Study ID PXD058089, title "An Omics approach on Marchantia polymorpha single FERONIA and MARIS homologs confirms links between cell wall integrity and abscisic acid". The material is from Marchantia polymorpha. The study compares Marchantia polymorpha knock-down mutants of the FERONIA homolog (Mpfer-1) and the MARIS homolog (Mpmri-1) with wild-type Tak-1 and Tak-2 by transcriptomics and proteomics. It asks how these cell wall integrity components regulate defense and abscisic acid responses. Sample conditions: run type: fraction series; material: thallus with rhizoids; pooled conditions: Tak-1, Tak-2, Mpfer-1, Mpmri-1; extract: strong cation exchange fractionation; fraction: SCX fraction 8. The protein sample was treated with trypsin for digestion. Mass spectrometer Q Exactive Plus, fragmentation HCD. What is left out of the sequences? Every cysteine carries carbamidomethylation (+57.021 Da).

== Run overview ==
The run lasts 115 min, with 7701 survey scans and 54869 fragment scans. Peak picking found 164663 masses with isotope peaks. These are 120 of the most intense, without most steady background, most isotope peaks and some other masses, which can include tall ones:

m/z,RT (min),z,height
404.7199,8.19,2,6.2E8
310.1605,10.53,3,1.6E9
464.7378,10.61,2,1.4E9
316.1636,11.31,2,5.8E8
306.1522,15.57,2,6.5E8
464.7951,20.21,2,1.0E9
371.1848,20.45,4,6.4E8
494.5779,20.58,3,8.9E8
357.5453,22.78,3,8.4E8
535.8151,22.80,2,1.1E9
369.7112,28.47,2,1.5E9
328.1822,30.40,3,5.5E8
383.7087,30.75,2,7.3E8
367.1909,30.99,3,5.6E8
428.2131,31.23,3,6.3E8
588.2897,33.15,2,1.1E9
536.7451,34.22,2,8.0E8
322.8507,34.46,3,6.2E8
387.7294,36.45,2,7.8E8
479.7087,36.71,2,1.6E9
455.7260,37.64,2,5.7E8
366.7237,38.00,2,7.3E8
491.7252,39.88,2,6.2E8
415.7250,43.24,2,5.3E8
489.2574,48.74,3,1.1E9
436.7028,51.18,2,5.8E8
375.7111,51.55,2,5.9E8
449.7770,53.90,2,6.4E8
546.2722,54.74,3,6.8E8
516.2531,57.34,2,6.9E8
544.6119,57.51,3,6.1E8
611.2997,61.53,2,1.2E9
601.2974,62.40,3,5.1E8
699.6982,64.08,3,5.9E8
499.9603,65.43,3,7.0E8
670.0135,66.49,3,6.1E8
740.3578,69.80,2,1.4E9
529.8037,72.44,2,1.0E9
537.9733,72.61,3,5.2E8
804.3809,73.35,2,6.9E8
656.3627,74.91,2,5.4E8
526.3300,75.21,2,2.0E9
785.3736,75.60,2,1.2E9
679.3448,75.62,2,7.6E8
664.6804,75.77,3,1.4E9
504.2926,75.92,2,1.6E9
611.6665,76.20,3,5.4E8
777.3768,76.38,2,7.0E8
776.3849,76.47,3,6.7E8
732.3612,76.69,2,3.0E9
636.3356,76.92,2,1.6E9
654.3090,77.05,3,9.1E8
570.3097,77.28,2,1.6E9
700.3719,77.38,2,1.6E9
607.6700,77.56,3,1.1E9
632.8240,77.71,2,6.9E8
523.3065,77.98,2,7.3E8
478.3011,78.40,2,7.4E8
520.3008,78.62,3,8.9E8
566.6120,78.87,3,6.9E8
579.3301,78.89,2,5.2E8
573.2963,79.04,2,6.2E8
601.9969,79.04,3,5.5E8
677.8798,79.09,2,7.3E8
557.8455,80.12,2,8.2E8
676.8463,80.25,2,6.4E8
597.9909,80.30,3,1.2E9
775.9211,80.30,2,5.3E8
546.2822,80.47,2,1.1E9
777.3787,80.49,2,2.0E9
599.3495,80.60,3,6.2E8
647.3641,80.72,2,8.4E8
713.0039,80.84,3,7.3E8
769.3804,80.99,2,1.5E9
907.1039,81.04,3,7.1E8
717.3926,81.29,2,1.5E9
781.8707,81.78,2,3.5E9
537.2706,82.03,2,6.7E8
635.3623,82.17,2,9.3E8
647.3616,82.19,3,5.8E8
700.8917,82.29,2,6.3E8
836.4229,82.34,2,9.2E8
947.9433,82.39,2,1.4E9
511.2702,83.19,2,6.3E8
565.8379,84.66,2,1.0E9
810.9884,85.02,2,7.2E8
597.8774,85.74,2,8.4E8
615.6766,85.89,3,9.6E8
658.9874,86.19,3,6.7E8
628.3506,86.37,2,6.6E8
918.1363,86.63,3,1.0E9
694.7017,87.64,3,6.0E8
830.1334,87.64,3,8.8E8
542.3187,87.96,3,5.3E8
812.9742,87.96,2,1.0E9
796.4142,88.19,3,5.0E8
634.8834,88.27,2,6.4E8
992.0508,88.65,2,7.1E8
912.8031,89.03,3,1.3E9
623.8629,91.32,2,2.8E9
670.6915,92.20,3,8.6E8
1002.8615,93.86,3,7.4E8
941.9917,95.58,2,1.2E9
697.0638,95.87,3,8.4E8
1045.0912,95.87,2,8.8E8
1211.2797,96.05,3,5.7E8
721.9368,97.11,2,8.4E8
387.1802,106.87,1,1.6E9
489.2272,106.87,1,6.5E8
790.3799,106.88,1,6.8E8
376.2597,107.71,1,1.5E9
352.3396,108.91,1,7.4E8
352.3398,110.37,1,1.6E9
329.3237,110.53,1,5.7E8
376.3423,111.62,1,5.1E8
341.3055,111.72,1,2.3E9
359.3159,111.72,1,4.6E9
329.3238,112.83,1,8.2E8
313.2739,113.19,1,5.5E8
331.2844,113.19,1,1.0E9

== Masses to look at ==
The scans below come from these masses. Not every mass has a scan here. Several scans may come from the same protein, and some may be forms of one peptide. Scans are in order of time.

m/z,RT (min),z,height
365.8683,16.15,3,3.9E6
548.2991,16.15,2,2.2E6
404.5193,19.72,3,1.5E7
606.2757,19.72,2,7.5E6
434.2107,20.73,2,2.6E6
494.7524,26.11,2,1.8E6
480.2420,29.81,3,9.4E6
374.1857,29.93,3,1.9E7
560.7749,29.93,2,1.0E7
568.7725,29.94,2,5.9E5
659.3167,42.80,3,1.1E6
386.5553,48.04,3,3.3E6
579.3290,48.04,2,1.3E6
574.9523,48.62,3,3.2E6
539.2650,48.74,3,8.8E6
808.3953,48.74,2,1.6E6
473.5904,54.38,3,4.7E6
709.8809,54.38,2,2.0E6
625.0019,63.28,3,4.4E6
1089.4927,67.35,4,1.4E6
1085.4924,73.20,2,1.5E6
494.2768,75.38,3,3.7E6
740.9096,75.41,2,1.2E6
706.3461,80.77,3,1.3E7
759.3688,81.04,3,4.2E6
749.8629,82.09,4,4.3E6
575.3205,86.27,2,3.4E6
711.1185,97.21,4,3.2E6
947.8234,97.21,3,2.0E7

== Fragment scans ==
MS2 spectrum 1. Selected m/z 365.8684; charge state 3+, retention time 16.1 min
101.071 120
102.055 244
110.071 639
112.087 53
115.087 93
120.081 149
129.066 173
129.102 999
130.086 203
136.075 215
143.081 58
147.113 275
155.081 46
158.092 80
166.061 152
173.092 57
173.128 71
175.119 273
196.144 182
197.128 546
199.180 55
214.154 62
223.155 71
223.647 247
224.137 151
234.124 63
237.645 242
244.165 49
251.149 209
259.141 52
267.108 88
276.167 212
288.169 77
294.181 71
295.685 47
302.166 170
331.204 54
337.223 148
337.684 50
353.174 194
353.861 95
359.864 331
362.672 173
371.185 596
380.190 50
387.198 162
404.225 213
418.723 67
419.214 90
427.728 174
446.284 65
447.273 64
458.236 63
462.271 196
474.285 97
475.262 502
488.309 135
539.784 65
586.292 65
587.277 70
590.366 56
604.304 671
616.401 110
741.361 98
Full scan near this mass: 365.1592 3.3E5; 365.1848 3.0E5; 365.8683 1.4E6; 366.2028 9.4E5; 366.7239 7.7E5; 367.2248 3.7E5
Peptide call: QIIHEAQTR (prob. 99%)
Protein: CG-1 domain-containing protein (AXG93_3016s1380, A0A176WCI9)
Peak labels:
101.07,a1
102.06,Imm-E
110.07,Imm-H
112.09,Imm-R-NH3
158.09,y1-NH3
175.12,y1
214.15,a2
223.16,IH-CO internal
224.14,b2-H2O
237.65,b4-H2O++
251.15,IH internal
259.14,y2-NH3
267.11,HE internal
276.17,y2
302.17,b5-H2O++
337.22,b3-H2O
337.68,b6-H2O++
359.86,precursor-H2O+++
362.67,y6-NH3++
371.19,y6++
380.19,IHE internal
387.20,y3-NH3
404.23,y3
418.72,y7-H2O++
419.21,y7-NH3++
427.73,y7++
458.24,y4-NH3
474.29,b4-H2O
475.26,y4
586.29,y5-H2O
587.28,y5-NH3
604.30,y5
741.36,y6

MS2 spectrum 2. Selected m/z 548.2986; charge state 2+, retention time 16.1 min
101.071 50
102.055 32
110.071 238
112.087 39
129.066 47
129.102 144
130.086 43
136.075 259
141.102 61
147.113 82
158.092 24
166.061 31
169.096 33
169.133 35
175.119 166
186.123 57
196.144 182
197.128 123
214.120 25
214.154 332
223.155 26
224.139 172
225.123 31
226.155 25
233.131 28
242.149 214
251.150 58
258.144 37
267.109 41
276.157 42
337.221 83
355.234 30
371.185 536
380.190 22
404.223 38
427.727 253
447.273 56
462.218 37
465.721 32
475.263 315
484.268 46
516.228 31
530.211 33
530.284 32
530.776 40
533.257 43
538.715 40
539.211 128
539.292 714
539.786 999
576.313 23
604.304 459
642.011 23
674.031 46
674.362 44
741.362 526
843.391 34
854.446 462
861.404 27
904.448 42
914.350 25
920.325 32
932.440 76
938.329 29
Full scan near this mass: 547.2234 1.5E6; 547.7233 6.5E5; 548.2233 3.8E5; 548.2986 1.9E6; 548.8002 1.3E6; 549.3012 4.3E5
The same neutral mass as scan 1, at another charge and at about the same time. The peaks in common include that scan's y1, y3, y4, y5, y6, y6++ and y7++.
Peptide call: QIIHEAQTR (prob. 99%)
Protein: CG-1 domain-containing protein (AXG93_3016s1380, A0A176WCI9)
Peak labels:
101.07,a1
102.06,Imm-E
110.07,Imm-H
112.09,Imm-R-NH3
158.09,y1-NH3
175.12,y1
214.15,a2
223.16,IH-CO internal
224.14,b2-H2O
225.12,b2-NH3
242.15,b2
251.15,IH internal
267.11,HE internal
337.22,b3-H2O
355.23,b3
371.19,y6++
380.19,IHE internal
404.22,y3
427.73,y7++
475.26,y4
484.27,y8++
539.29,precursor-H2O++
539.79,precursor-NH3++
604.30,y5
674.36,b6-H2O
741.36,y6
854.45,y7
904.45,b8-NH3

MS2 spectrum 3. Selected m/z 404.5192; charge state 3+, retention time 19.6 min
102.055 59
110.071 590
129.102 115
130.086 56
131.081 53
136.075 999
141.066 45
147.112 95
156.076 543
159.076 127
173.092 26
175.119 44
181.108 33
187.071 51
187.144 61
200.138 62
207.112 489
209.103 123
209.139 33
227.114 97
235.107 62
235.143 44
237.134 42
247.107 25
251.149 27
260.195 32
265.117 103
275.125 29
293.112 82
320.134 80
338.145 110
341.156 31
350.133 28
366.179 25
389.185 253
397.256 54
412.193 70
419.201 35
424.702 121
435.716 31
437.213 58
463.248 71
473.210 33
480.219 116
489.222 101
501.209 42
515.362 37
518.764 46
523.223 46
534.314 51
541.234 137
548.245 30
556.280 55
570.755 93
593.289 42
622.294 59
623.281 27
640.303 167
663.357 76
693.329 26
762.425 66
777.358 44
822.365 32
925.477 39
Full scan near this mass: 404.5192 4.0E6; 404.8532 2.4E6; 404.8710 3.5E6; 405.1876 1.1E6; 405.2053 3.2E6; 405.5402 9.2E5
Peptide call: AYEAHVEANAH (prob. 99%)
Protein: Glycine cleavage system H protein (AXG93_1356s1060, A0A176WRY6)
Peak labels:
102.06,Imm-E
110.07,Imm-H
136.08,Imm-Y
156.08,y1
207.11,a2
209.10,y2-H2O
209.14,HV-CO internal
227.11,y2
235.11,b2
237.13,HV internal
265.12,YE-CO internal
293.11,YE internal
320.13,EAH-H2O internal
338.15,EAH internal
341.16,y3
389.19,y7++
412.19,y4
424.70,y8++
437.21,EAHV internal
480.22,y9-H2O++
489.22,y9++
501.21,YEAH internal
523.22,y5-H2O
541.23,y5
570.76,y10++
622.29,y6-H2O
623.28,y6-NH3
640.30,y6
777.36,y7
Probably mixed in: TGEYVEHHLK [z=3] - y1 147.11, b2 159.08, y2 260.20, y3 397.26, y4 534.31, y5 663.36, y6 762.43

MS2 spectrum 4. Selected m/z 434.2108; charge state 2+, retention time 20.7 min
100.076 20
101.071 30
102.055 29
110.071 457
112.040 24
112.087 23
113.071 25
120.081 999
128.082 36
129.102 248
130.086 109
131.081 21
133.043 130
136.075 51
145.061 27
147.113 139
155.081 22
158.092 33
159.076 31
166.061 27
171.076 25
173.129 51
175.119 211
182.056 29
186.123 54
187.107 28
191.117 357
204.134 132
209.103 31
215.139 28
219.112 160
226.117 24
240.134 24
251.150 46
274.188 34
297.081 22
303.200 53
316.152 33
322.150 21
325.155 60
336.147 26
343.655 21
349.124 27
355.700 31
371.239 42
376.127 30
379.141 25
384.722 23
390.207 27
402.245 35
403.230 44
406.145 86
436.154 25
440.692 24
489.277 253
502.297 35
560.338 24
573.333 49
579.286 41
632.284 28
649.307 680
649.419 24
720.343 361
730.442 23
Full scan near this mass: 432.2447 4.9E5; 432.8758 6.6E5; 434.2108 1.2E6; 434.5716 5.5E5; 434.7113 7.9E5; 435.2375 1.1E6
Peptide call: FACSQVR (prob. 99%)
Protein: CG-1 domain-containing protein (AXG93_3016s1380, A0A176WCI9)
Peak labels:
101.07,Imm-Q
112.09,Imm-R-NH3
120.08,Imm-F
133.04,Imm-C(cam)
158.09,y1-NH3
175.12,y1
191.12,a2
219.11,b2
274.19,y2
316.15,y5-H2O++
325.16,y5++
376.13,CSQ internal
379.14,b3
402.25,y3
489.28,y4
632.28,y5-NH3
649.31,y5
720.34,y6

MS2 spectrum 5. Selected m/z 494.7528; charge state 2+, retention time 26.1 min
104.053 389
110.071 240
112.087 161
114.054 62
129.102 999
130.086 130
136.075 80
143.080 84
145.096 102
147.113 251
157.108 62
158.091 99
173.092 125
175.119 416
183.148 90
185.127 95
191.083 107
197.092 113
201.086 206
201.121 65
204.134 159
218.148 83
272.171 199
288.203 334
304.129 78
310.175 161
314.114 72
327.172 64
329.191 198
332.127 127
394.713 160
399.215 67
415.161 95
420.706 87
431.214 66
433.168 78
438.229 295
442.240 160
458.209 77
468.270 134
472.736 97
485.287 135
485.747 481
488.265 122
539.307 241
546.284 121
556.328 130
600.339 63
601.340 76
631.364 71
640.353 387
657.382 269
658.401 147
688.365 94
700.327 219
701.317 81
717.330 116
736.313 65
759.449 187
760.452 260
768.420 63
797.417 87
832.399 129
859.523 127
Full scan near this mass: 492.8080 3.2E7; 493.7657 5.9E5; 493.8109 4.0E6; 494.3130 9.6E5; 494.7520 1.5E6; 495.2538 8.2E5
Peptide call: [Acetyl]-ASMTAGRPR (prob. 99%)
Protein: CG-1 domain-containing protein (AXG93_3016s1380, A0A176WCI9)
Peak labels:
104.05,Imm-M
112.09,Imm-R-NH3
114.05,b1
157.11,y1-H2O
158.09,y1-NH3
173.09,a2
175.12,y1
201.09,b2
272.17,y2
304.13,a3
314.11,b3-H2O
329.19,y6++
332.13,b3
394.71,y7++
415.16,b4-H2O
433.17,b4
438.23,y8++
468.27,y4-NH3
485.29,y4
485.75,precursor-H2O++
539.31,y5-NH3
556.33,y5
640.35,y6-NH3
657.38,y6
717.33,b7

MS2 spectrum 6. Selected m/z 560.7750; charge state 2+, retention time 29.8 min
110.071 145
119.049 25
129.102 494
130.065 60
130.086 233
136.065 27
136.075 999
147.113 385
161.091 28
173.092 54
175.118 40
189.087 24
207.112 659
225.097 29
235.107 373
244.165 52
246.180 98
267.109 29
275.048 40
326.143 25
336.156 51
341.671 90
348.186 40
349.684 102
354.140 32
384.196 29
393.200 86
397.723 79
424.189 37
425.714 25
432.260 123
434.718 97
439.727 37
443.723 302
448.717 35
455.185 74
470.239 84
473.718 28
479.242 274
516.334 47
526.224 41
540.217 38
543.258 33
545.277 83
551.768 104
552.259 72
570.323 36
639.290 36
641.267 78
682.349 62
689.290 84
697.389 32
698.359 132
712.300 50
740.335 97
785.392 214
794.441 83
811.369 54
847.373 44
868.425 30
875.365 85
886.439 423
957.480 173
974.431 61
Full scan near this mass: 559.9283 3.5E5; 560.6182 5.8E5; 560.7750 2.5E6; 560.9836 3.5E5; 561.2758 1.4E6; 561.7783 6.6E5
Peptide call: YATSHEWVK (prob. 99%)
Protein: Glycine cleavage system H protein (AXG93_1356s1060, A0A176WRY6)
Peak labels:
110.07,Imm-H
129.10,y1-H2O
130.09,y1-NH3
136.08,Imm-Y
147.11,y1
161.09,TS-CO internal
173.09,AT internal
189.09,TS internal
207.11,a2
225.10,SH internal
235.11,b2
246.18,y2
267.11,HE internal
326.14,TSH internal
336.16,b3
349.68,y5++
354.14,SHE internal
384.20,y6-H2O++
393.20,y6++
432.26,y3
434.72,y7-H2O++
443.72,y7++
455.19,TSHE internal
470.24,y8-H2O++
479.24,y8++
540.22,SHEW internal
551.77,precursor-H2O++
552.26,precursor-NH3++
689.29,b6
698.36,y5
785.39,y6
847.37,a7
868.43,y7-H2O
875.37,b7
886.44,y7
957.48,y8
974.43,b8

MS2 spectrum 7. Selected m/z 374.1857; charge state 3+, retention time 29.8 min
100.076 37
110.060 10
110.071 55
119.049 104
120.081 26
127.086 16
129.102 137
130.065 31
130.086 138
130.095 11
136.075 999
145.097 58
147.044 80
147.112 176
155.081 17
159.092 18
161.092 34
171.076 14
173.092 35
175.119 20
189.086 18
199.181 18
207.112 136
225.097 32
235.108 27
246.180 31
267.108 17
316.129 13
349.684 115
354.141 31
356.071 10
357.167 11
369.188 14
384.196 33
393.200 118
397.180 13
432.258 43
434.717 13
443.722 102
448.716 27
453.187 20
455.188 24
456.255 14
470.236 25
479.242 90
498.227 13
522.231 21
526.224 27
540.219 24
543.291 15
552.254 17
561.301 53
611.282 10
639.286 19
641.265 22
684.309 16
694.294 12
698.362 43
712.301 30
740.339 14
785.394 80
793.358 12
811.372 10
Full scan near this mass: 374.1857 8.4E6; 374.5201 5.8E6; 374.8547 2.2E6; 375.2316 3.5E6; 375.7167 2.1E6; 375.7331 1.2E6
Same neutral mass as scan 6, in a different charge state and at about the same time. Shared peaks include scan 6's y2, y3, y5, y5++, y6, y6++, y7++ and y8++.
Peptide call: YATSHEWVK (prob. 99%)
Protein: Glycine cleavage system H protein (AXG93_1356s1060, A0A176WRY6)
Peak labels:
110.07,Imm-H
129.10,y1-H2O
130.09,y1-NH3
136.08,Imm-Y
145.10,AT-CO internal
147.11,y1
155.08,AT-H2O internal
159.09,Imm-W
161.09,TS-CO internal
171.08,TS-H2O internal
173.09,AT internal
189.09,TS internal
207.11,a2
225.10,SH internal
235.11,b2
246.18,y2
267.11,HE internal
316.13,EW internal
349.68,y5++
354.14,SHE internal
384.20,y6-H2O++
393.20,y6++
397.18,ATSH internal
432.26,y3
434.72,y7-H2O++
443.72,y7++
453.19,HEW internal
455.19,TSHE internal
470.24,y8-H2O++
479.24,y8++
540.22,SHEW internal
543.29,y4-H2O
552.25,HEWV internal
561.30,y4
698.36,y5
785.39,y6

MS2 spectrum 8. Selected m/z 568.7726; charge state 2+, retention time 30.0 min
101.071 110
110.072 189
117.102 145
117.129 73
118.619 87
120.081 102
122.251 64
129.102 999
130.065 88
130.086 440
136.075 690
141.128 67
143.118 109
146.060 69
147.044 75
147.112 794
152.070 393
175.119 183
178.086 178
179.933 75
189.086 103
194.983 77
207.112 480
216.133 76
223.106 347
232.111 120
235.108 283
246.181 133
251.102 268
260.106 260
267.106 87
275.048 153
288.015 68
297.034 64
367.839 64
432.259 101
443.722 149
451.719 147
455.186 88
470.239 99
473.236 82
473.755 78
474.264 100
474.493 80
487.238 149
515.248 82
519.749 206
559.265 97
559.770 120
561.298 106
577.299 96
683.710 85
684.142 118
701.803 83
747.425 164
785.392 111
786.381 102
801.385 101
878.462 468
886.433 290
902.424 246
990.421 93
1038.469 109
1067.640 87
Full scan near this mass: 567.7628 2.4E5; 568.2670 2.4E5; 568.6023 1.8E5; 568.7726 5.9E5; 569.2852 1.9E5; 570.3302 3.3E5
Relative to scan 6, the neutral mass is about 16.00 Da heavier. The peaks in common include scan 6's b2, y1, y2 and y3. Shifted by that mass, divided by the ion's charge: that scan's b8 to 990.42, y6 to 801.39, y7 to 902.42, y7++ to 451.72, y8++ to 487.24.
Peptide call: YATSH[Oxidation]EWVK (prob. 60%); alternatively YATSHEW[Oxidation]VK (prob. 5%); alternatively anything else (prob. 35%)
The peaks do not settle the modification site.
Protein: Glycine cleavage system H protein (AXG93_1356s1060, A0A176WRY6), if the peptide is right
Peak labels for the leading candidate:
110.07,Imm-H
129.10,y1-H2O
130.09,y1-NH3
136.08,Imm-Y
147.11,y1
207.11,a2
235.11,b2
246.18,y2
432.26,y3
451.72,y7++
487.24,y8++
559.77,precursor-H2O++
561.30,y4
801.39,y6
902.42,y7
990.42,b8

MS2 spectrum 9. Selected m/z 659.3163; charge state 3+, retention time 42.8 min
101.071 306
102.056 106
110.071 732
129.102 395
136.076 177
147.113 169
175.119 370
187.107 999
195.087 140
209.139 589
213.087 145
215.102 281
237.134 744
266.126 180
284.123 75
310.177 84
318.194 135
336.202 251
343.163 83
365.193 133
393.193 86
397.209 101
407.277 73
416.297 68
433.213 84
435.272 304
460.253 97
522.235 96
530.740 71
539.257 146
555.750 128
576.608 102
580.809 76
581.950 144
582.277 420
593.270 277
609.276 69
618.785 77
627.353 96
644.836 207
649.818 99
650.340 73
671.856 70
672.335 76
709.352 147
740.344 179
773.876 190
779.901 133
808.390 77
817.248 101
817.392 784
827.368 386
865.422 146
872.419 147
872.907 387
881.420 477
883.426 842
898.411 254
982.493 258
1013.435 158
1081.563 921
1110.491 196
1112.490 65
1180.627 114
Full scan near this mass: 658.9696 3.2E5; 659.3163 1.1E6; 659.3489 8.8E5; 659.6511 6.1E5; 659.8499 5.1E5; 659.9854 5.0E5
Peptide call: DVQSEEGAHREVIESYK (prob. 99%)
Protein: CG-1 domain-containing protein (AXG93_3016s1380, A0A176WCI9)
Peak labels:
101.07,Imm-Q
102.06,Imm-E
110.07,Imm-H
129.10,y1-H2O
136.08,Imm-Y
147.11,y1
187.11,a2
215.10,b2
266.13,GAH internal
310.18,y2
343.16,b3
397.21,y3
580.81,y9++
644.84,y11++
709.35,y12++
773.88,y13++
808.39,y14-H2O++
817.39,y14++
872.42,y15-H2O++
872.91,y15-NH3++
881.42,y15++
Probably mixed in: HVVVPNPDVEGR [z=2] - y1 175.12, b2 237.13, b3 336.20, b4 435.27, y4 460.25, y6 672.34, y8 883.43, y9 982.49, y10 1081.56, y11 1180.63

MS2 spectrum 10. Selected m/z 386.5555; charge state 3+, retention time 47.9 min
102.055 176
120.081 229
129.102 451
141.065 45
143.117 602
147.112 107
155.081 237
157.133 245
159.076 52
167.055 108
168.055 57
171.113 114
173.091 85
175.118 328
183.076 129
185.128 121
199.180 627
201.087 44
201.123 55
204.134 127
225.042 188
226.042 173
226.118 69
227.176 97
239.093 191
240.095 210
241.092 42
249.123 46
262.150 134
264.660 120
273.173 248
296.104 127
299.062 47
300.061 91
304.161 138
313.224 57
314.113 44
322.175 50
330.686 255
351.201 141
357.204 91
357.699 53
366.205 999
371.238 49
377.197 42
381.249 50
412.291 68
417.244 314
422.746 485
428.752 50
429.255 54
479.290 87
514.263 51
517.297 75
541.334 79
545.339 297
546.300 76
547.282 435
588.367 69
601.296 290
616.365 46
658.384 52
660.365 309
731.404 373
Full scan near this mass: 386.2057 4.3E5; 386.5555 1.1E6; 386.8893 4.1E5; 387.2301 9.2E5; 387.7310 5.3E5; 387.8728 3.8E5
Peptide call: EALIADKLER (prob. 99%)
Protein: Peptidase M16 N-terminal domain-containing protein (Mp_1g01290, A0AAF6AK98)
Peak labels:
102.06,a1
157.13,AL-CO internal
173.09,a2
175.12,y1
183.08,b2-H2O
185.13,AL internal
199.18,LI-CO internal
201.09,b2
227.18,LI internal
264.66,y4-NH3++
273.17,y4++
304.16,y2
322.18,y5-NH3++
330.69,y5++
357.20,y6-H2O++
366.21,y6++
417.24,y3
422.75,y7++
479.29,y8++
545.34,y4
660.37,y5
731.40,y6

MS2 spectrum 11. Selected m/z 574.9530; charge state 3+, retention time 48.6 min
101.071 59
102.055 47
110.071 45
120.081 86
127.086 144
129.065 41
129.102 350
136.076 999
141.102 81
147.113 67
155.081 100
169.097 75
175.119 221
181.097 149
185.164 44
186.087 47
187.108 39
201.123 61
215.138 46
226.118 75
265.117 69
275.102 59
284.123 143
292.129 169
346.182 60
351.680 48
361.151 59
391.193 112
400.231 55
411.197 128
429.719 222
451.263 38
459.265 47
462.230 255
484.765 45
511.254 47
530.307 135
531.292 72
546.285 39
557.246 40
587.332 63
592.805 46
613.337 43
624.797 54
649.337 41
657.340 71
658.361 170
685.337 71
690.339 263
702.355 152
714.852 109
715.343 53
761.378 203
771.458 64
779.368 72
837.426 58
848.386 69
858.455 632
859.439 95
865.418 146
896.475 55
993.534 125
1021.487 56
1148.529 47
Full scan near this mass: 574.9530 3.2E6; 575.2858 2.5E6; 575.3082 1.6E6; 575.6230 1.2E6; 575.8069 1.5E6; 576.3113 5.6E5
Peptide call: KYPQGQYPADLASER (prob. 99%)
Protein: CG-1 domain-containing protein (AXG93_3016s1380, A0A176WCI9)
Peak labels:
101.07,Imm-Q
102.06,Imm-E
136.08,Imm-Y
175.12,y1
284.12,PAD internal
351.68,b6++
391.19,y3
411.20,PQGQ internal
429.72,y8++
462.23,y4
511.25,y9++
690.34,y6
702.36,b6
761.38,y7
837.43,a7
848.39,b7-NH3
865.42,b7
1021.49,y9
1148.53,b10

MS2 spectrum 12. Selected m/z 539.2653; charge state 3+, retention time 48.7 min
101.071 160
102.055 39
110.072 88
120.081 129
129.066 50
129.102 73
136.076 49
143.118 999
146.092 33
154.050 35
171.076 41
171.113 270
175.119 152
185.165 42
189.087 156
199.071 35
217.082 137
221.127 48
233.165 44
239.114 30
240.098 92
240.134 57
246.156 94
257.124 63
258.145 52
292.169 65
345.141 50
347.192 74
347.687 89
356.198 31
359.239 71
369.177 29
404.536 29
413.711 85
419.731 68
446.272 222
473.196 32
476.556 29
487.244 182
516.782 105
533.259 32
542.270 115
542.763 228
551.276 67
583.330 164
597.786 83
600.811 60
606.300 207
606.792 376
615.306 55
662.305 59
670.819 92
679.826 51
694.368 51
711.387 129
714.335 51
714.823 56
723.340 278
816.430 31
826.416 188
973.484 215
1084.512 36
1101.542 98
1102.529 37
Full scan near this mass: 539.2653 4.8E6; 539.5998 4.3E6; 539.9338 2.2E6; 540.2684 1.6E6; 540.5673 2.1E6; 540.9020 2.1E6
Peptide call: GLSEQQFDQHSIAR (prob. 99%)
Protein: Uncharacterized protein (Mp_5g06340, A0AAF6BFJ2)
Peak labels:
101.07,Imm-Q
102.06,Imm-E
110.07,Imm-H
120.08,Imm-F
143.12,a2
171.11,b2
175.12,y1
189.09,SE-CO internal
199.07,SE-H2O internal
217.08,SE internal
240.13,b3-H2O
246.16,y2
257.12,QQ internal
258.15,b3
292.17,y5++
345.14,SEQ internal
347.19,y6-H2O++
347.69,y6-NH3++
356.20,y6++
359.24,y3
369.18,b4-H2O
413.71,y7++
446.27,y4
473.20,SEQQ internal
487.24,y8++
533.26,precursor-H2O+++
542.27,y9-H2O++
542.76,y9-NH3++
551.28,y9++
583.33,y5
606.30,y10-H2O++
606.79,y10-NH3++
615.31,y10++
670.82,y11-H2O++
679.83,y11++
694.37,y6-NH3
711.39,y6
714.34,y12-H2O++
714.82,y12-NH3++
723.34,y12++
826.42,y7
973.48,y8
1084.51,y9-NH3
1101.54,y9

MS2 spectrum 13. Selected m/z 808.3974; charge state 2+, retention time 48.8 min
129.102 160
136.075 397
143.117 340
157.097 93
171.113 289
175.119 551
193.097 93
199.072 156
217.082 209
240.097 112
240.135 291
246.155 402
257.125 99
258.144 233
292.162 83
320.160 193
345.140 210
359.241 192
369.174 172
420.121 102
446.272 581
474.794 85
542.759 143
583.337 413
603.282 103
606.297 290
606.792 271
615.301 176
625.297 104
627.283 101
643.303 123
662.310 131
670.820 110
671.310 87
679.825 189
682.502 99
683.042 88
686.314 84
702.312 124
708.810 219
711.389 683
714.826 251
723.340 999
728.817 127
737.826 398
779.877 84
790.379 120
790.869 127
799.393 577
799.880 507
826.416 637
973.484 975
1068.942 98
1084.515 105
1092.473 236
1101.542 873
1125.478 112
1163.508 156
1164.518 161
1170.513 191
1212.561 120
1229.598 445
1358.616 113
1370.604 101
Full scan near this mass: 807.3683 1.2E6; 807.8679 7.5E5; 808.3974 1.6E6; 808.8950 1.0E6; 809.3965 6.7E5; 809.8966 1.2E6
The same neutral mass as scan 12, in a different charge state and at about the same time. Recurring here: that scan's y4, y6, y7, y8, y9, y10++, y11++ and y12++.
Peptide call: GLSEQQFDQHSIAR (prob. 99%)
Protein: Uncharacterized protein (Mp_5g06340, A0AAF6BFJ2)
Peak labels:
143.12,a2
171.11,b2
175.12,y1
199.07,SE-H2O internal
217.08,SE internal
240.14,b3-H2O
246.16,y2
257.13,QQ internal
258.14,b3
345.14,SEQ internal
359.24,y3
369.17,b4-H2O
446.27,y4
542.76,y9-NH3++
606.30,y10-H2O++
606.79,y10-NH3++
615.30,y10++
625.30,b6-H2O
643.30,b6
670.82,y11-H2O++
671.31,y11-NH3++
679.83,y11++
711.39,y6
714.83,y12-NH3++
723.34,y12++
779.88,y13++
790.38,b7
799.39,precursor-H2O++
799.88,precursor-NH3++
826.42,y7
973.48,y8
1084.52,y9-NH3
1101.54,y9
1170.51,b10
1229.60,y10

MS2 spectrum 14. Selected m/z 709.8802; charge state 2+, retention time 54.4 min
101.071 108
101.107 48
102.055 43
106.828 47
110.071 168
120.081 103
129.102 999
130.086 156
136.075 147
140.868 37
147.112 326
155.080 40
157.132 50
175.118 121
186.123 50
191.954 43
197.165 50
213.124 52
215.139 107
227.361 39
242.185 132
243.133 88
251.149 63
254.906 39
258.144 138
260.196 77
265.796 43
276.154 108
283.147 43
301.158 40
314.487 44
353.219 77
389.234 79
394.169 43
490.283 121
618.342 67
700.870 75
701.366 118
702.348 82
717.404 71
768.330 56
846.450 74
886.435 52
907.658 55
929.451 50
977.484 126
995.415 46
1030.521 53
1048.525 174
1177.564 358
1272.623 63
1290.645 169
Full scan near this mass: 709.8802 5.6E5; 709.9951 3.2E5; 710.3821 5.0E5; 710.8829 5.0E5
Peptide call: KLEAMEVQTLEK (prob. 99%)
Protein: Peptidase M16 N-terminal domain-containing protein (Mp_1g01290, A0AAF6AK98)
Peak labels:
101.07,Imm-Q
101.11,a1
102.06,Imm-E
129.10,y1-H2O
130.09,y1-NH3
147.11,y1
215.14,TL internal
242.19,b2
243.13,LE internal
258.14,y2-H2O
276.15,y2
353.22,b3-H2O
389.23,y3
490.28,y4
618.34,y5
700.87,precursor-H2O++
701.37,precursor-NH3++
702.35,b6
717.40,y6
846.45,y7
929.45,b8
977.48,y8
1030.52,b9
1048.53,y9
1177.56,y10
1272.62,b11
1290.65,y11

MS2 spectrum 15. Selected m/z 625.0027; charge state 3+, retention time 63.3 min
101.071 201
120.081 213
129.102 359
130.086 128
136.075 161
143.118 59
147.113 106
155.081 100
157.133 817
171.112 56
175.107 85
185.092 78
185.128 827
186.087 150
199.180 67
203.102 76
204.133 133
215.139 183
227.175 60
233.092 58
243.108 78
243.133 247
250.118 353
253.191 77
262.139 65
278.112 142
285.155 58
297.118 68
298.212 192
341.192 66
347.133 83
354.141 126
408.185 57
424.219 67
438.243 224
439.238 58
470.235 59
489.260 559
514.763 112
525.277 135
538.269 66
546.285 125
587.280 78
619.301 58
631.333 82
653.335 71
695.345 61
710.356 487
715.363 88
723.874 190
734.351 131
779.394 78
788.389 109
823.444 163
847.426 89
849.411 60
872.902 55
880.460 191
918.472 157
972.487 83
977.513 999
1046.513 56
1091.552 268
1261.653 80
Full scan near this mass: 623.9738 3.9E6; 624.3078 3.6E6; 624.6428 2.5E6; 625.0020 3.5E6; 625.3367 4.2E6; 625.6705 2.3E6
Peptide call: ALLEGQGLNPGLGQSPHGK (prob. 99%)
Protein: CG-1 domain-containing protein (AXG93_3016s1380, A0A176WCI9)
Peak labels:
101.07,Imm-Q
129.10,y1-H2O
130.09,y1-NH3
143.12,GL-CO internal
147.11,y1
155.08,PG internal
157.13,a2
171.11,GL internal
185.09,SP internal
185.13,b2
186.09,GQ internal
199.18,LL-CO internal
204.13,y2
215.14,LE-CO internal
227.18,LL internal
243.11,GQG internal
243.13,LE internal
285.16,GLN internal
298.21,b3
341.19,y3
438.24,y4
489.26,y10++
525.28,y5
546.29,y11++
631.33,y13++
653.34,y6
710.36,y7
715.36,y15-NH3++
723.87,y15++
779.39,y16-H2O++
788.39,y16++
823.44,y8
880.46,y9
977.51,y10
1091.55,y11
1261.65,y13

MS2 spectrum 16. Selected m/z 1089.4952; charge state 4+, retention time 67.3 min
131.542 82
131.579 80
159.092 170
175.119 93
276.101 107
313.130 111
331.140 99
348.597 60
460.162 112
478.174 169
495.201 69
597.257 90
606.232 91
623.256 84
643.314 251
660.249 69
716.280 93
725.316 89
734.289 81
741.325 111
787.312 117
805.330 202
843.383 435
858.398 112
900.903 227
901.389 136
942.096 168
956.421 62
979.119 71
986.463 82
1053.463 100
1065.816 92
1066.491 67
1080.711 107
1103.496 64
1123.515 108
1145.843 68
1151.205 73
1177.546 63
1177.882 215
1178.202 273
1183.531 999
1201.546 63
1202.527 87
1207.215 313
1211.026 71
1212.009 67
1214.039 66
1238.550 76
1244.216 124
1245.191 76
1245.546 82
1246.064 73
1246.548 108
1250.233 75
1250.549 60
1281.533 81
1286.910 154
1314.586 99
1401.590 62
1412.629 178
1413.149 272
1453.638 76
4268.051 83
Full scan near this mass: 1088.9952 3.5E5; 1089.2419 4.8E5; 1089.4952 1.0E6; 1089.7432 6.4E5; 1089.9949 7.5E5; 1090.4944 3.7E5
Peptide call: GSWM[Oxidation]QQAPQQNEQPVHASQLYQN[Deamidated]GNLYDHQSQPNQER via the M+2 peak (prob. 90%)
Protein: CG-1 domain-containing protein (AXG93_3016s1380, A0A176WCI9)
Peak labels:
159.09,Imm-W
175.12,y1
276.10,M[Oxidation]Q internal
313.13,b3-H2O
331.14,b3
460.16,b4-H2O
478.17,b4
597.26,PQQNE internal
606.23,b5
643.31,y5
716.28,b6-H2O
725.32,PQQNEQ internal
734.29,b6
741.33,b7-CH4SO
787.31,b7-H2O
805.33,b7
843.38,y14++
858.40,y7
900.90,y15++
942.10,y24+++
956.42,y16-NH3++
986.46,y8
1065.82,y27+++
1123.52,y9
1151.21,y29+++
1183.53,y30+++
1201.55,y20-H2O++
1207.22,y31+++
1238.55,y10
1246.06,y21++
1314.59,y22++
1401.59,b12
1412.63,y24++

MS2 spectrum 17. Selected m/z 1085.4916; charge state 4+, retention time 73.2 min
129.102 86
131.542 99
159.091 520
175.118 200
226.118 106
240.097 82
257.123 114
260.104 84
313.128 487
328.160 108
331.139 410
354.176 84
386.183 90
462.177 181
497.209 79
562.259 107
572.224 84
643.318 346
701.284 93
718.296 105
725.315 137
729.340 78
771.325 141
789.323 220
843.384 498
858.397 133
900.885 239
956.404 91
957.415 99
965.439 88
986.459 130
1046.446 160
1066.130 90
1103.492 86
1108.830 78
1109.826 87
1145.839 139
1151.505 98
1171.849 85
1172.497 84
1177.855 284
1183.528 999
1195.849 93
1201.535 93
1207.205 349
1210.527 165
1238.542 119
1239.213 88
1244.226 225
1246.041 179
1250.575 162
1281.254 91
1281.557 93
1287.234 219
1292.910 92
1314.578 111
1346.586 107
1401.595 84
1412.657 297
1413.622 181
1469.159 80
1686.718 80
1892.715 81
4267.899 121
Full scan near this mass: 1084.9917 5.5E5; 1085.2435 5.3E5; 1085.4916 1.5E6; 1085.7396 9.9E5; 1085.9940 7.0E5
Peptide call: GSWMQQAPQQNEQPVHASQLYQN[Deamidated]GNLYDHQSQPNQER via the M+2 peak (prob. 85%); alternatively anything else (prob. 15%)
Protein: CG-1 domain-containing protein (AXG93_3016s1380, A0A176WCI9)
Peak labels:
159.09,Imm-W
175.12,y1
226.12,PQ internal
257.12,QQ internal
260.10,MQ internal
313.13,b3-H2O
328.16,QQA internal
331.14,b3
354.18,PQQ internal
386.18,y6++
462.18,b4
562.26,y9++
572.22,b5-H2O
643.32,y5
718.30,b6
725.32,PQQNEQ internal
771.33,b7-H2O
789.32,b7
843.38,y14++
858.40,y7
900.89,y15++
956.40,y16-NH3++
986.46,y8
1046.45,y17++
1183.53,y30+++
1201.54,y20-H2O++
1207.21,y31+++
1210.53,y20++
1238.54,y10
1246.04,y21++
1314.58,y22++
1346.59,b24-NH3++
1401.60,y11
1412.66,y24++

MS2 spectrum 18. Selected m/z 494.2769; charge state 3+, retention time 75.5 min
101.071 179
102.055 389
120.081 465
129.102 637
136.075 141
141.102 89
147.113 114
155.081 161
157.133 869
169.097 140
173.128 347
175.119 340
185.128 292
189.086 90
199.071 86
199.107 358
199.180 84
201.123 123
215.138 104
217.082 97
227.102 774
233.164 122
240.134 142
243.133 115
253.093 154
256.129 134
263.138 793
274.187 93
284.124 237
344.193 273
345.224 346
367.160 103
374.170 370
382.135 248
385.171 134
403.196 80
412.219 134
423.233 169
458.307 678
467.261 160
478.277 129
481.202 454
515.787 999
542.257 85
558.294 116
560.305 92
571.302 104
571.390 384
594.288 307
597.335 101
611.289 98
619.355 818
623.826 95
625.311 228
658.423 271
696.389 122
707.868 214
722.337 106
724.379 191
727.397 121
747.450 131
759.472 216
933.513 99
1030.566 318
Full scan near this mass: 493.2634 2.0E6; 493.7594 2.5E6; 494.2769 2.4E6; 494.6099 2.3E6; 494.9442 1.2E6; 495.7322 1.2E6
Peptide call: DHEVLQTSLLAVR (prob. 99%)
Protein: CG-1 domain-containing protein (AXG93_3016s1380, A0A176WCI9)
Peak labels:
101.07,Imm-Q
102.06,Imm-E
175.12,y1
253.09,b2
274.19,y2
345.22,y3
382.14,b3
403.20,b7-H2O++
458.31,y4
481.20,b4
571.39,y5
594.29,b5
658.42,y6
759.47,y7

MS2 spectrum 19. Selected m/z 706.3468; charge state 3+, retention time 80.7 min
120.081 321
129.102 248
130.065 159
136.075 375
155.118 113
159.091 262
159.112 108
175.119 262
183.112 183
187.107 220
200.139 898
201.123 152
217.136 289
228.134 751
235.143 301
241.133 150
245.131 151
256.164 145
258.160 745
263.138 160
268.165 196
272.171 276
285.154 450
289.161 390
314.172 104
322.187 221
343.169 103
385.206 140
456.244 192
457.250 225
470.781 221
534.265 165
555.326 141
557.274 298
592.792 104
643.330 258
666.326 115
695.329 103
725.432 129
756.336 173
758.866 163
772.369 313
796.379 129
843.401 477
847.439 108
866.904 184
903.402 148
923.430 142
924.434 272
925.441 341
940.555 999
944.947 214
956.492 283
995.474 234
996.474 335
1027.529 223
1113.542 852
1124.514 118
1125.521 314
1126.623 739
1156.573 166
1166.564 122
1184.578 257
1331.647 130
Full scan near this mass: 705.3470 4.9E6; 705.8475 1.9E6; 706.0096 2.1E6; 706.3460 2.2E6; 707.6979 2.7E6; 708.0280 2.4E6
Peptide call: NLGVTDGQFAPLFSHQDNR via the M+1 peak (prob. 99%)
Protein: CG-1 domain-containing protein (AXG93_3016s1380, A0A176WCI9)
Peak labels:
120.08,Imm-F
175.12,y1
200.14,a2
228.13,b2
285.15,b3
289.16,y2
557.27,y9++
592.79,y10++
666.33,y11++
756.34,y6
758.87,y13++
866.90,y15++
903.40,y7
944.95,y17++
1113.54,y9
1166.56,y10-H2O
1184.58,y10
1331.65,y11

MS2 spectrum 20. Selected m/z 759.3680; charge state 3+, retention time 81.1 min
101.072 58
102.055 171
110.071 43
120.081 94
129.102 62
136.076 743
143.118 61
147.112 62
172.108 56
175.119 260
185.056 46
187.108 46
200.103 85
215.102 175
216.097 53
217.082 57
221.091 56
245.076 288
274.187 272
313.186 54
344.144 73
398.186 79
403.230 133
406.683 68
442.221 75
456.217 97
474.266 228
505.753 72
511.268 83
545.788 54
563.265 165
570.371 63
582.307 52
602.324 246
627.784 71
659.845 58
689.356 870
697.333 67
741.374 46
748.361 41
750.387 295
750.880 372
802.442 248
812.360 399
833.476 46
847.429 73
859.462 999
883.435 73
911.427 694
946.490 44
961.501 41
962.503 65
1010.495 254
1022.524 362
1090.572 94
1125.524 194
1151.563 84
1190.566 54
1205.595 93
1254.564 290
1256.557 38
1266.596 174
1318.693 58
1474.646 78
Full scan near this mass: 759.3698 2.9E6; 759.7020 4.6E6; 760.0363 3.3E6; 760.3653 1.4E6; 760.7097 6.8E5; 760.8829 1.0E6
Peptide call: M[Oxidation]LHLADDVVDEYGLSQAEVR (prob. 99%)
Protein: CG-1 domain-containing protein (AXG93_3016s1380, A0A176WCI9)
Peak labels:
101.07,Imm-Q
102.06,Imm-E
110.07,Imm-H
136.08,Imm-Y
172.11,QA-CO internal
175.12,y1
187.11,DV-CO internal
200.10,QA internal
215.10,DV internal
216.10,SQ internal
217.08,DE-CO internal
221.09,YG internal
245.08,DE internal
274.19,y2
344.14,VDE internal
398.19,b3
403.23,y3
406.68,b7++
456.22,b8++
474.27,y4
505.75,b9++
511.27,b4
563.27,b10++
582.31,b5
602.32,y5
627.78,b11++
689.36,y6
697.33,b6
748.36,b7-CH4SO
802.44,y7
812.36,b7
847.43,b8-CH4SO
859.46,y8
883.44,a8
911.43,b8
1010.50,b9
1022.52,y9
1125.52,b10
1151.56,y10
1190.57,b11-CH4SO
1254.56,b11
1266.60,y11
1474.65,b13

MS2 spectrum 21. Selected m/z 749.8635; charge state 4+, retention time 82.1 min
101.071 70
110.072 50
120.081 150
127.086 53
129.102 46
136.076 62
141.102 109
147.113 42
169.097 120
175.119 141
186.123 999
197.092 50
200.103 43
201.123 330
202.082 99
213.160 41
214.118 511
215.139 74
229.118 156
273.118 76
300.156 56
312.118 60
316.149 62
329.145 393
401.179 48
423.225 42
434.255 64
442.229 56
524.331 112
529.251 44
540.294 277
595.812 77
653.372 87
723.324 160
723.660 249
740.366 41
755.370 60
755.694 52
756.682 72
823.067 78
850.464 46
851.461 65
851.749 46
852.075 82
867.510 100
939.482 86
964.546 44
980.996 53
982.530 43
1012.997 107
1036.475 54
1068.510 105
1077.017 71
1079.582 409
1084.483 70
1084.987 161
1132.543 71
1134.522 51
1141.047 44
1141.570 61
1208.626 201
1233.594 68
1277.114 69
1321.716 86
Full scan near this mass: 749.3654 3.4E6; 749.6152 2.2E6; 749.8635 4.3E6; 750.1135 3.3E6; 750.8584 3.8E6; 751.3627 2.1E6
Peptide call: NVDLSGGAQQM[Oxidation]SANHFIEPDTLEHLVR via the M+2 peak (prob. 95%)
Protein: CG-1 domain-containing protein (AXG93_3016s1380, A0A176WCI9)
Peak labels:
101.07,Imm-Q
110.07,Imm-H
120.08,Imm-F
175.12,y1
186.12,a2
197.09,b2-NH3
200.10,AQ internal
201.12,LS internal
202.08,SGG internal
213.16,LV internal
214.12,b2
215.14,TL internal
229.12,DL internal
273.12,SAN internal
312.12,b3-NH3
316.15,DLS internal
329.15,b3
434.26,y7++
442.23,b4
524.33,y4
540.29,y9++
595.81,y10-H2O++
653.37,y5
851.75,y23+++
867.51,y7
939.48,y16++
981.00,y17-CH4SO++
982.53,y8
1013.00,y17++
1068.51,y18-NH3++
1077.02,y18++
1079.58,y9
1132.54,y19-NH3++
1141.05,y19++
1208.63,y10
1233.59,y22++
1277.11,y23++
1321.72,y11

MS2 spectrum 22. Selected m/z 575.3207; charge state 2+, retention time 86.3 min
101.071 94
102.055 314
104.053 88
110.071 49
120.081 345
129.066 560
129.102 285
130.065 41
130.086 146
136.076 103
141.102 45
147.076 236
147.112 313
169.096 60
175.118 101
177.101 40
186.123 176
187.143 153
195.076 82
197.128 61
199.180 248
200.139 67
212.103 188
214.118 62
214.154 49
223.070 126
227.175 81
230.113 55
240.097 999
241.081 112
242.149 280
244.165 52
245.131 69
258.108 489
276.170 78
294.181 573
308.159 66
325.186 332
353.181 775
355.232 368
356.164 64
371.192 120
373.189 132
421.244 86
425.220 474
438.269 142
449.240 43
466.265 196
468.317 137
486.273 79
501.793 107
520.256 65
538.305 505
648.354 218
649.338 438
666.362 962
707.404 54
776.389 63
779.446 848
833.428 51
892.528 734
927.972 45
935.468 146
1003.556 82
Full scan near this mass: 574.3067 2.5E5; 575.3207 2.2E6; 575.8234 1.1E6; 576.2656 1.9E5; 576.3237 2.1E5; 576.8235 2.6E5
Peptide call: EQLIQLMFK (prob. 99%)
Protein: CG-1 domain-containing protein (AXG93_3016s1380, A0A176WCI9)
Peak labels:
101.07,Imm-Q
102.06,a1
104.05,Imm-M
120.08,Imm-F
129.10,y1-H2O
130.09,y1-NH3
147.11,y1
199.18,LI-CO internal
214.15,QL-CO internal
227.18,LI internal
230.11,a2
240.10,b2-H2O
241.08,b2-NH3
242.15,QL internal
245.13,LM internal
258.11,b2
276.17,y2-H2O
294.18,y2
353.18,b3-H2O
355.23,QLI internal
371.19,b3
373.19,QLM internal
425.22,y3
466.27,b4-H2O
468.32,LIQL internal
486.27,IQLM internal
520.26,QLMF internal
538.31,y4
649.34,y5-NH3
666.36,y5
707.40,b6-H2O
779.45,y6
892.53,y7
1003.56,y8-NH3

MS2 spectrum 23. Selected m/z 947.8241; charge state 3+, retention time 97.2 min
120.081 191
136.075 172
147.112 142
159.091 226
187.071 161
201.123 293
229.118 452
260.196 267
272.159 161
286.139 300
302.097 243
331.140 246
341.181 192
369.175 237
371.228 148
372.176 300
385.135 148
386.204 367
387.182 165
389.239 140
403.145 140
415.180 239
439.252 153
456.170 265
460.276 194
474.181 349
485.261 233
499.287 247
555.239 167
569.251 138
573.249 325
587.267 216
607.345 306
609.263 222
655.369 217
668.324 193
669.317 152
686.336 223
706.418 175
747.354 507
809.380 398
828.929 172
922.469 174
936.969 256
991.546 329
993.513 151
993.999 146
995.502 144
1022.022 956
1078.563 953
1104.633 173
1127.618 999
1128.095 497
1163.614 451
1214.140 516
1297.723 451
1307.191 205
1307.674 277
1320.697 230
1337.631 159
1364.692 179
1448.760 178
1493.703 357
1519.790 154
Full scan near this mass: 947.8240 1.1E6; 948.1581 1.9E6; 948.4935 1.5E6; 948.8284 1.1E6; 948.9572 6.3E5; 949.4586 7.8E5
Peptide call: IDGETAVIGITDHAQSELGDIVFAEIK (prob. 99%)
Protein: Glycine cleavage system H protein (AXG93_1356s1060, A0A176WRY6)
Peak labels:
120.08,Imm-F
147.11,y1
187.07,GE internal
201.12,a2
229.12,b2
260.20,y2
272.16,TAV internal
286.14,b3
302.10,DGE internal
371.23,y3-H2O
389.24,y3
403.15,DGET internal
415.18,b4
460.28,y4
569.25,b6-H2O
587.27,b6
607.35,y5
668.32,b7-H2O
686.34,b7
706.42,y6
828.93,y15++
936.97,y17++
991.55,y9
993.51,y18++
1022.02,y19++
1078.56,y20++
1104.63,y10
1128.10,y21++
1163.61,y22++
1214.14,y23++
1320.70,y12
1364.69,y26++
1448.76,y13
1519.79,y14

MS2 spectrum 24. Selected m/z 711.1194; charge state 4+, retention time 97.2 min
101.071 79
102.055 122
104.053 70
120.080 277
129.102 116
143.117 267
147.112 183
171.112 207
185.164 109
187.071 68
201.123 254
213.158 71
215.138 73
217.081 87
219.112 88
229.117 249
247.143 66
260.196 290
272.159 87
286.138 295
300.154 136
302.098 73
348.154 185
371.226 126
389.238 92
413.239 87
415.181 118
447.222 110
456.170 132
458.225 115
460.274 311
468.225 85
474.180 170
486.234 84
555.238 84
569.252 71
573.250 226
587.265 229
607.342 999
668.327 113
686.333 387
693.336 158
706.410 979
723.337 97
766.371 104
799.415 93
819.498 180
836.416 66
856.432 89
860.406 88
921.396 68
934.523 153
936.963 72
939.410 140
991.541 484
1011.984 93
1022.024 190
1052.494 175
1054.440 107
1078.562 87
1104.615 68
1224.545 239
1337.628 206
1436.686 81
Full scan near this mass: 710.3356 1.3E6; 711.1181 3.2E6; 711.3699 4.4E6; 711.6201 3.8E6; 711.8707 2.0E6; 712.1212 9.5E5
The same neutral mass as scan 23, in a different charge state and at about the same time. Shared peaks include that scan's y4, y5, y6, y9, y10, y17++, y19++ and y20++.
Peptide call: IDGETAVIGITDHAQSELGDIVFAEIK (prob. 99%)
Protein: Glycine cleavage system H protein (AXG93_1356s1060, A0A176WRY6)
Peak labels:
101.07,Imm-Q
102.06,Imm-E
120.08,Imm-F
129.10,y1-H2O
143.12,AV-CO internal
147.11,y1
171.11,AV internal
185.16,VI-CO internal
187.07,GE internal
201.12,a2
213.16,VI internal
215.14,IT internal
217.08,TD internal
219.11,FA internal
229.12,b2
247.14,VF internal
260.20,y2
272.16,TAV internal
286.14,b3
300.15,ELG internal
302.10,DGE internal
348.15,FAE internal
371.23,y3-H2O
389.24,y3
415.18,b4
447.22,VFAE internal
458.23,QSEL internal
460.27,y4
569.25,b6-H2O
587.27,b6
607.34,y5
668.33,b7-H2O
686.33,b7
706.41,y6
799.42,b8
819.50,y7
856.43,b9
860.41,b17-H2O++
934.52,y8
936.96,y17++
991.54,y9
1011.98,b20++
1022.02,y19++
1078.56,y20++
1104.62,y10

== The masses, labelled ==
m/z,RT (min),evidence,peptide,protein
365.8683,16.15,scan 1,QIIHEAQTR,CG-1 domain-containing protein (A0A176WCI9)
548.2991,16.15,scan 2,QIIHEAQTR,CG-1 domain-containing protein (A0A176WCI9)
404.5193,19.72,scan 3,AYEAHVEANAH,Glycine cleavage system H protein (A0A176WRY6)
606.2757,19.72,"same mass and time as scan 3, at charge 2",AYEAHVEANAH,Glycine cleavage system H protein (A0A176WRY6)
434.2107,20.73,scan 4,FACSQVR,CG-1 domain-containing protein (A0A176WCI9)
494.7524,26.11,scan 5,[Acetyl]-ASMTAGRPR,CG-1 domain-containing protein (A0A176WCI9)
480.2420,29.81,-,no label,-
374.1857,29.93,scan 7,YATSHEWVK,Glycine cleavage system H protein (A0A176WRY6)
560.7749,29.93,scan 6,YATSHEWVK,Glycine cleavage system H protein (A0A176WRY6)
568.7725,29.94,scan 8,YATSH[Oxidation]EWVK (uncertain),"Glycine cleavage system H protein (A0A176WRY6), if the peptide is right"
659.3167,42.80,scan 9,DVQSEEGAHREVIESYK,CG-1 domain-containing protein (A0A176WCI9)
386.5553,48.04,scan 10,EALIADKLER,Peptidase M16 N-terminal domain-containing protein (A0AAF6AK98)
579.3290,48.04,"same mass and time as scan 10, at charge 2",EALIADKLER,Peptidase M16 N-terminal domain-containing protein (A0AAF6AK98)
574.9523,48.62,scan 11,KYPQGQYPADLASER,CG-1 domain-containing protein (A0A176WCI9)
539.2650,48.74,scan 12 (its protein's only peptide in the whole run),GLSEQQFDQHSIAR,Uncharacterized protein (A0AAF6BFJ2) (rests on one peptide)
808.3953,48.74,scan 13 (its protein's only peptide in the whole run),GLSEQQFDQHSIAR,Uncharacterized protein (A0AAF6BFJ2) (rests on one peptide)
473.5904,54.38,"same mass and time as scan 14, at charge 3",KLEAMEVQTLEK,Peptidase M16 N-terminal domain-containing protein (A0AAF6AK98)
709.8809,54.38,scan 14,KLEAMEVQTLEK,Peptidase M16 N-terminal domain-containing protein (A0AAF6AK98)
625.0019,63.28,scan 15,ALLEGQGLNPGLGQSPHGK,CG-1 domain-containing protein (A0A176WCI9)
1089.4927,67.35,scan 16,GSWM[Oxidation]QQAPQQNEQPVHASQLYQN[Deamidated]GNLYDHQSQPNQER via the M+2 peak,CG-1 domain-containing protein (A0A176WCI9)
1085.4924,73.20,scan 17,GSWMQQAPQQNEQPVHASQLYQN[Deamidated]GNLYDHQSQPNQER via the M+2 peak,CG-1 domain-containing protein (A0A176WCI9)
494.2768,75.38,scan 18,DHEVLQTSLLAVR,CG-1 domain-containing protein (A0A176WCI9)
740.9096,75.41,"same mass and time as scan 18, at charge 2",DHEVLQTSLLAVR,CG-1 domain-containing protein (A0A176WCI9)
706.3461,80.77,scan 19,NLGVTDGQFAPLFSHQDNR via the M+1 peak,CG-1 domain-containing protein (A0A176WCI9)
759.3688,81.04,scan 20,M[Oxidation]LHLADDVVDEYGLSQAEVR,CG-1 domain-containing protein (A0A176WCI9)
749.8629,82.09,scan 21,NVDLSGGAQQM[Oxidation]SANHFIEPDTLEHLVR via the M+2 peak,CG-1 domain-containing protein (A0A176WCI9)
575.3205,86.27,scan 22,EQLIQLMFK,CG-1 domain-containing protein (A0A176WCI9)
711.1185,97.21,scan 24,IDGETAVIGITDHAQSELGDIVFAEIK,Glycine cleavage system H protein (A0A176WRY6)
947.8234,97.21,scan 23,IDGETAVIGITDHAQSELGDIVFAEIK,Glycine cleavage system H protein (A0A176WRY6)

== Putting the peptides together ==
- Scans 1, 2, 4, 5, 9, 11, 15, 16, 17, 18, 19, 20, 21 and 22: 12 peptides of CG-1 domain-containing protein (AXG93_3016s1380, A0A176WCI9). These scans cover residues 2-10, 22-30, 264-282, 400-418, 495-521, 539-575, 616-632, 757-763, 849-857, 951-965, 1025-1037 and 1059-1078 of its 1257 residues.
- Scans 3, 6, 7, 23 and 24: 3 peptides of Glycine cleavage system H protein (AXG93_1356s1060, A0A176WRY6). These scans cover residues 44-79 and 155-165 of its 165 residues. Scan 8 may belong here too.
- Scans 10 and 14: 2 peptides of Peptidase M16 N-terminal domain-containing protein (Mp_1g01290, A0AAF6AK98). These scans cover residues 1046-1055 and 1081-1092 of its 1157 residues.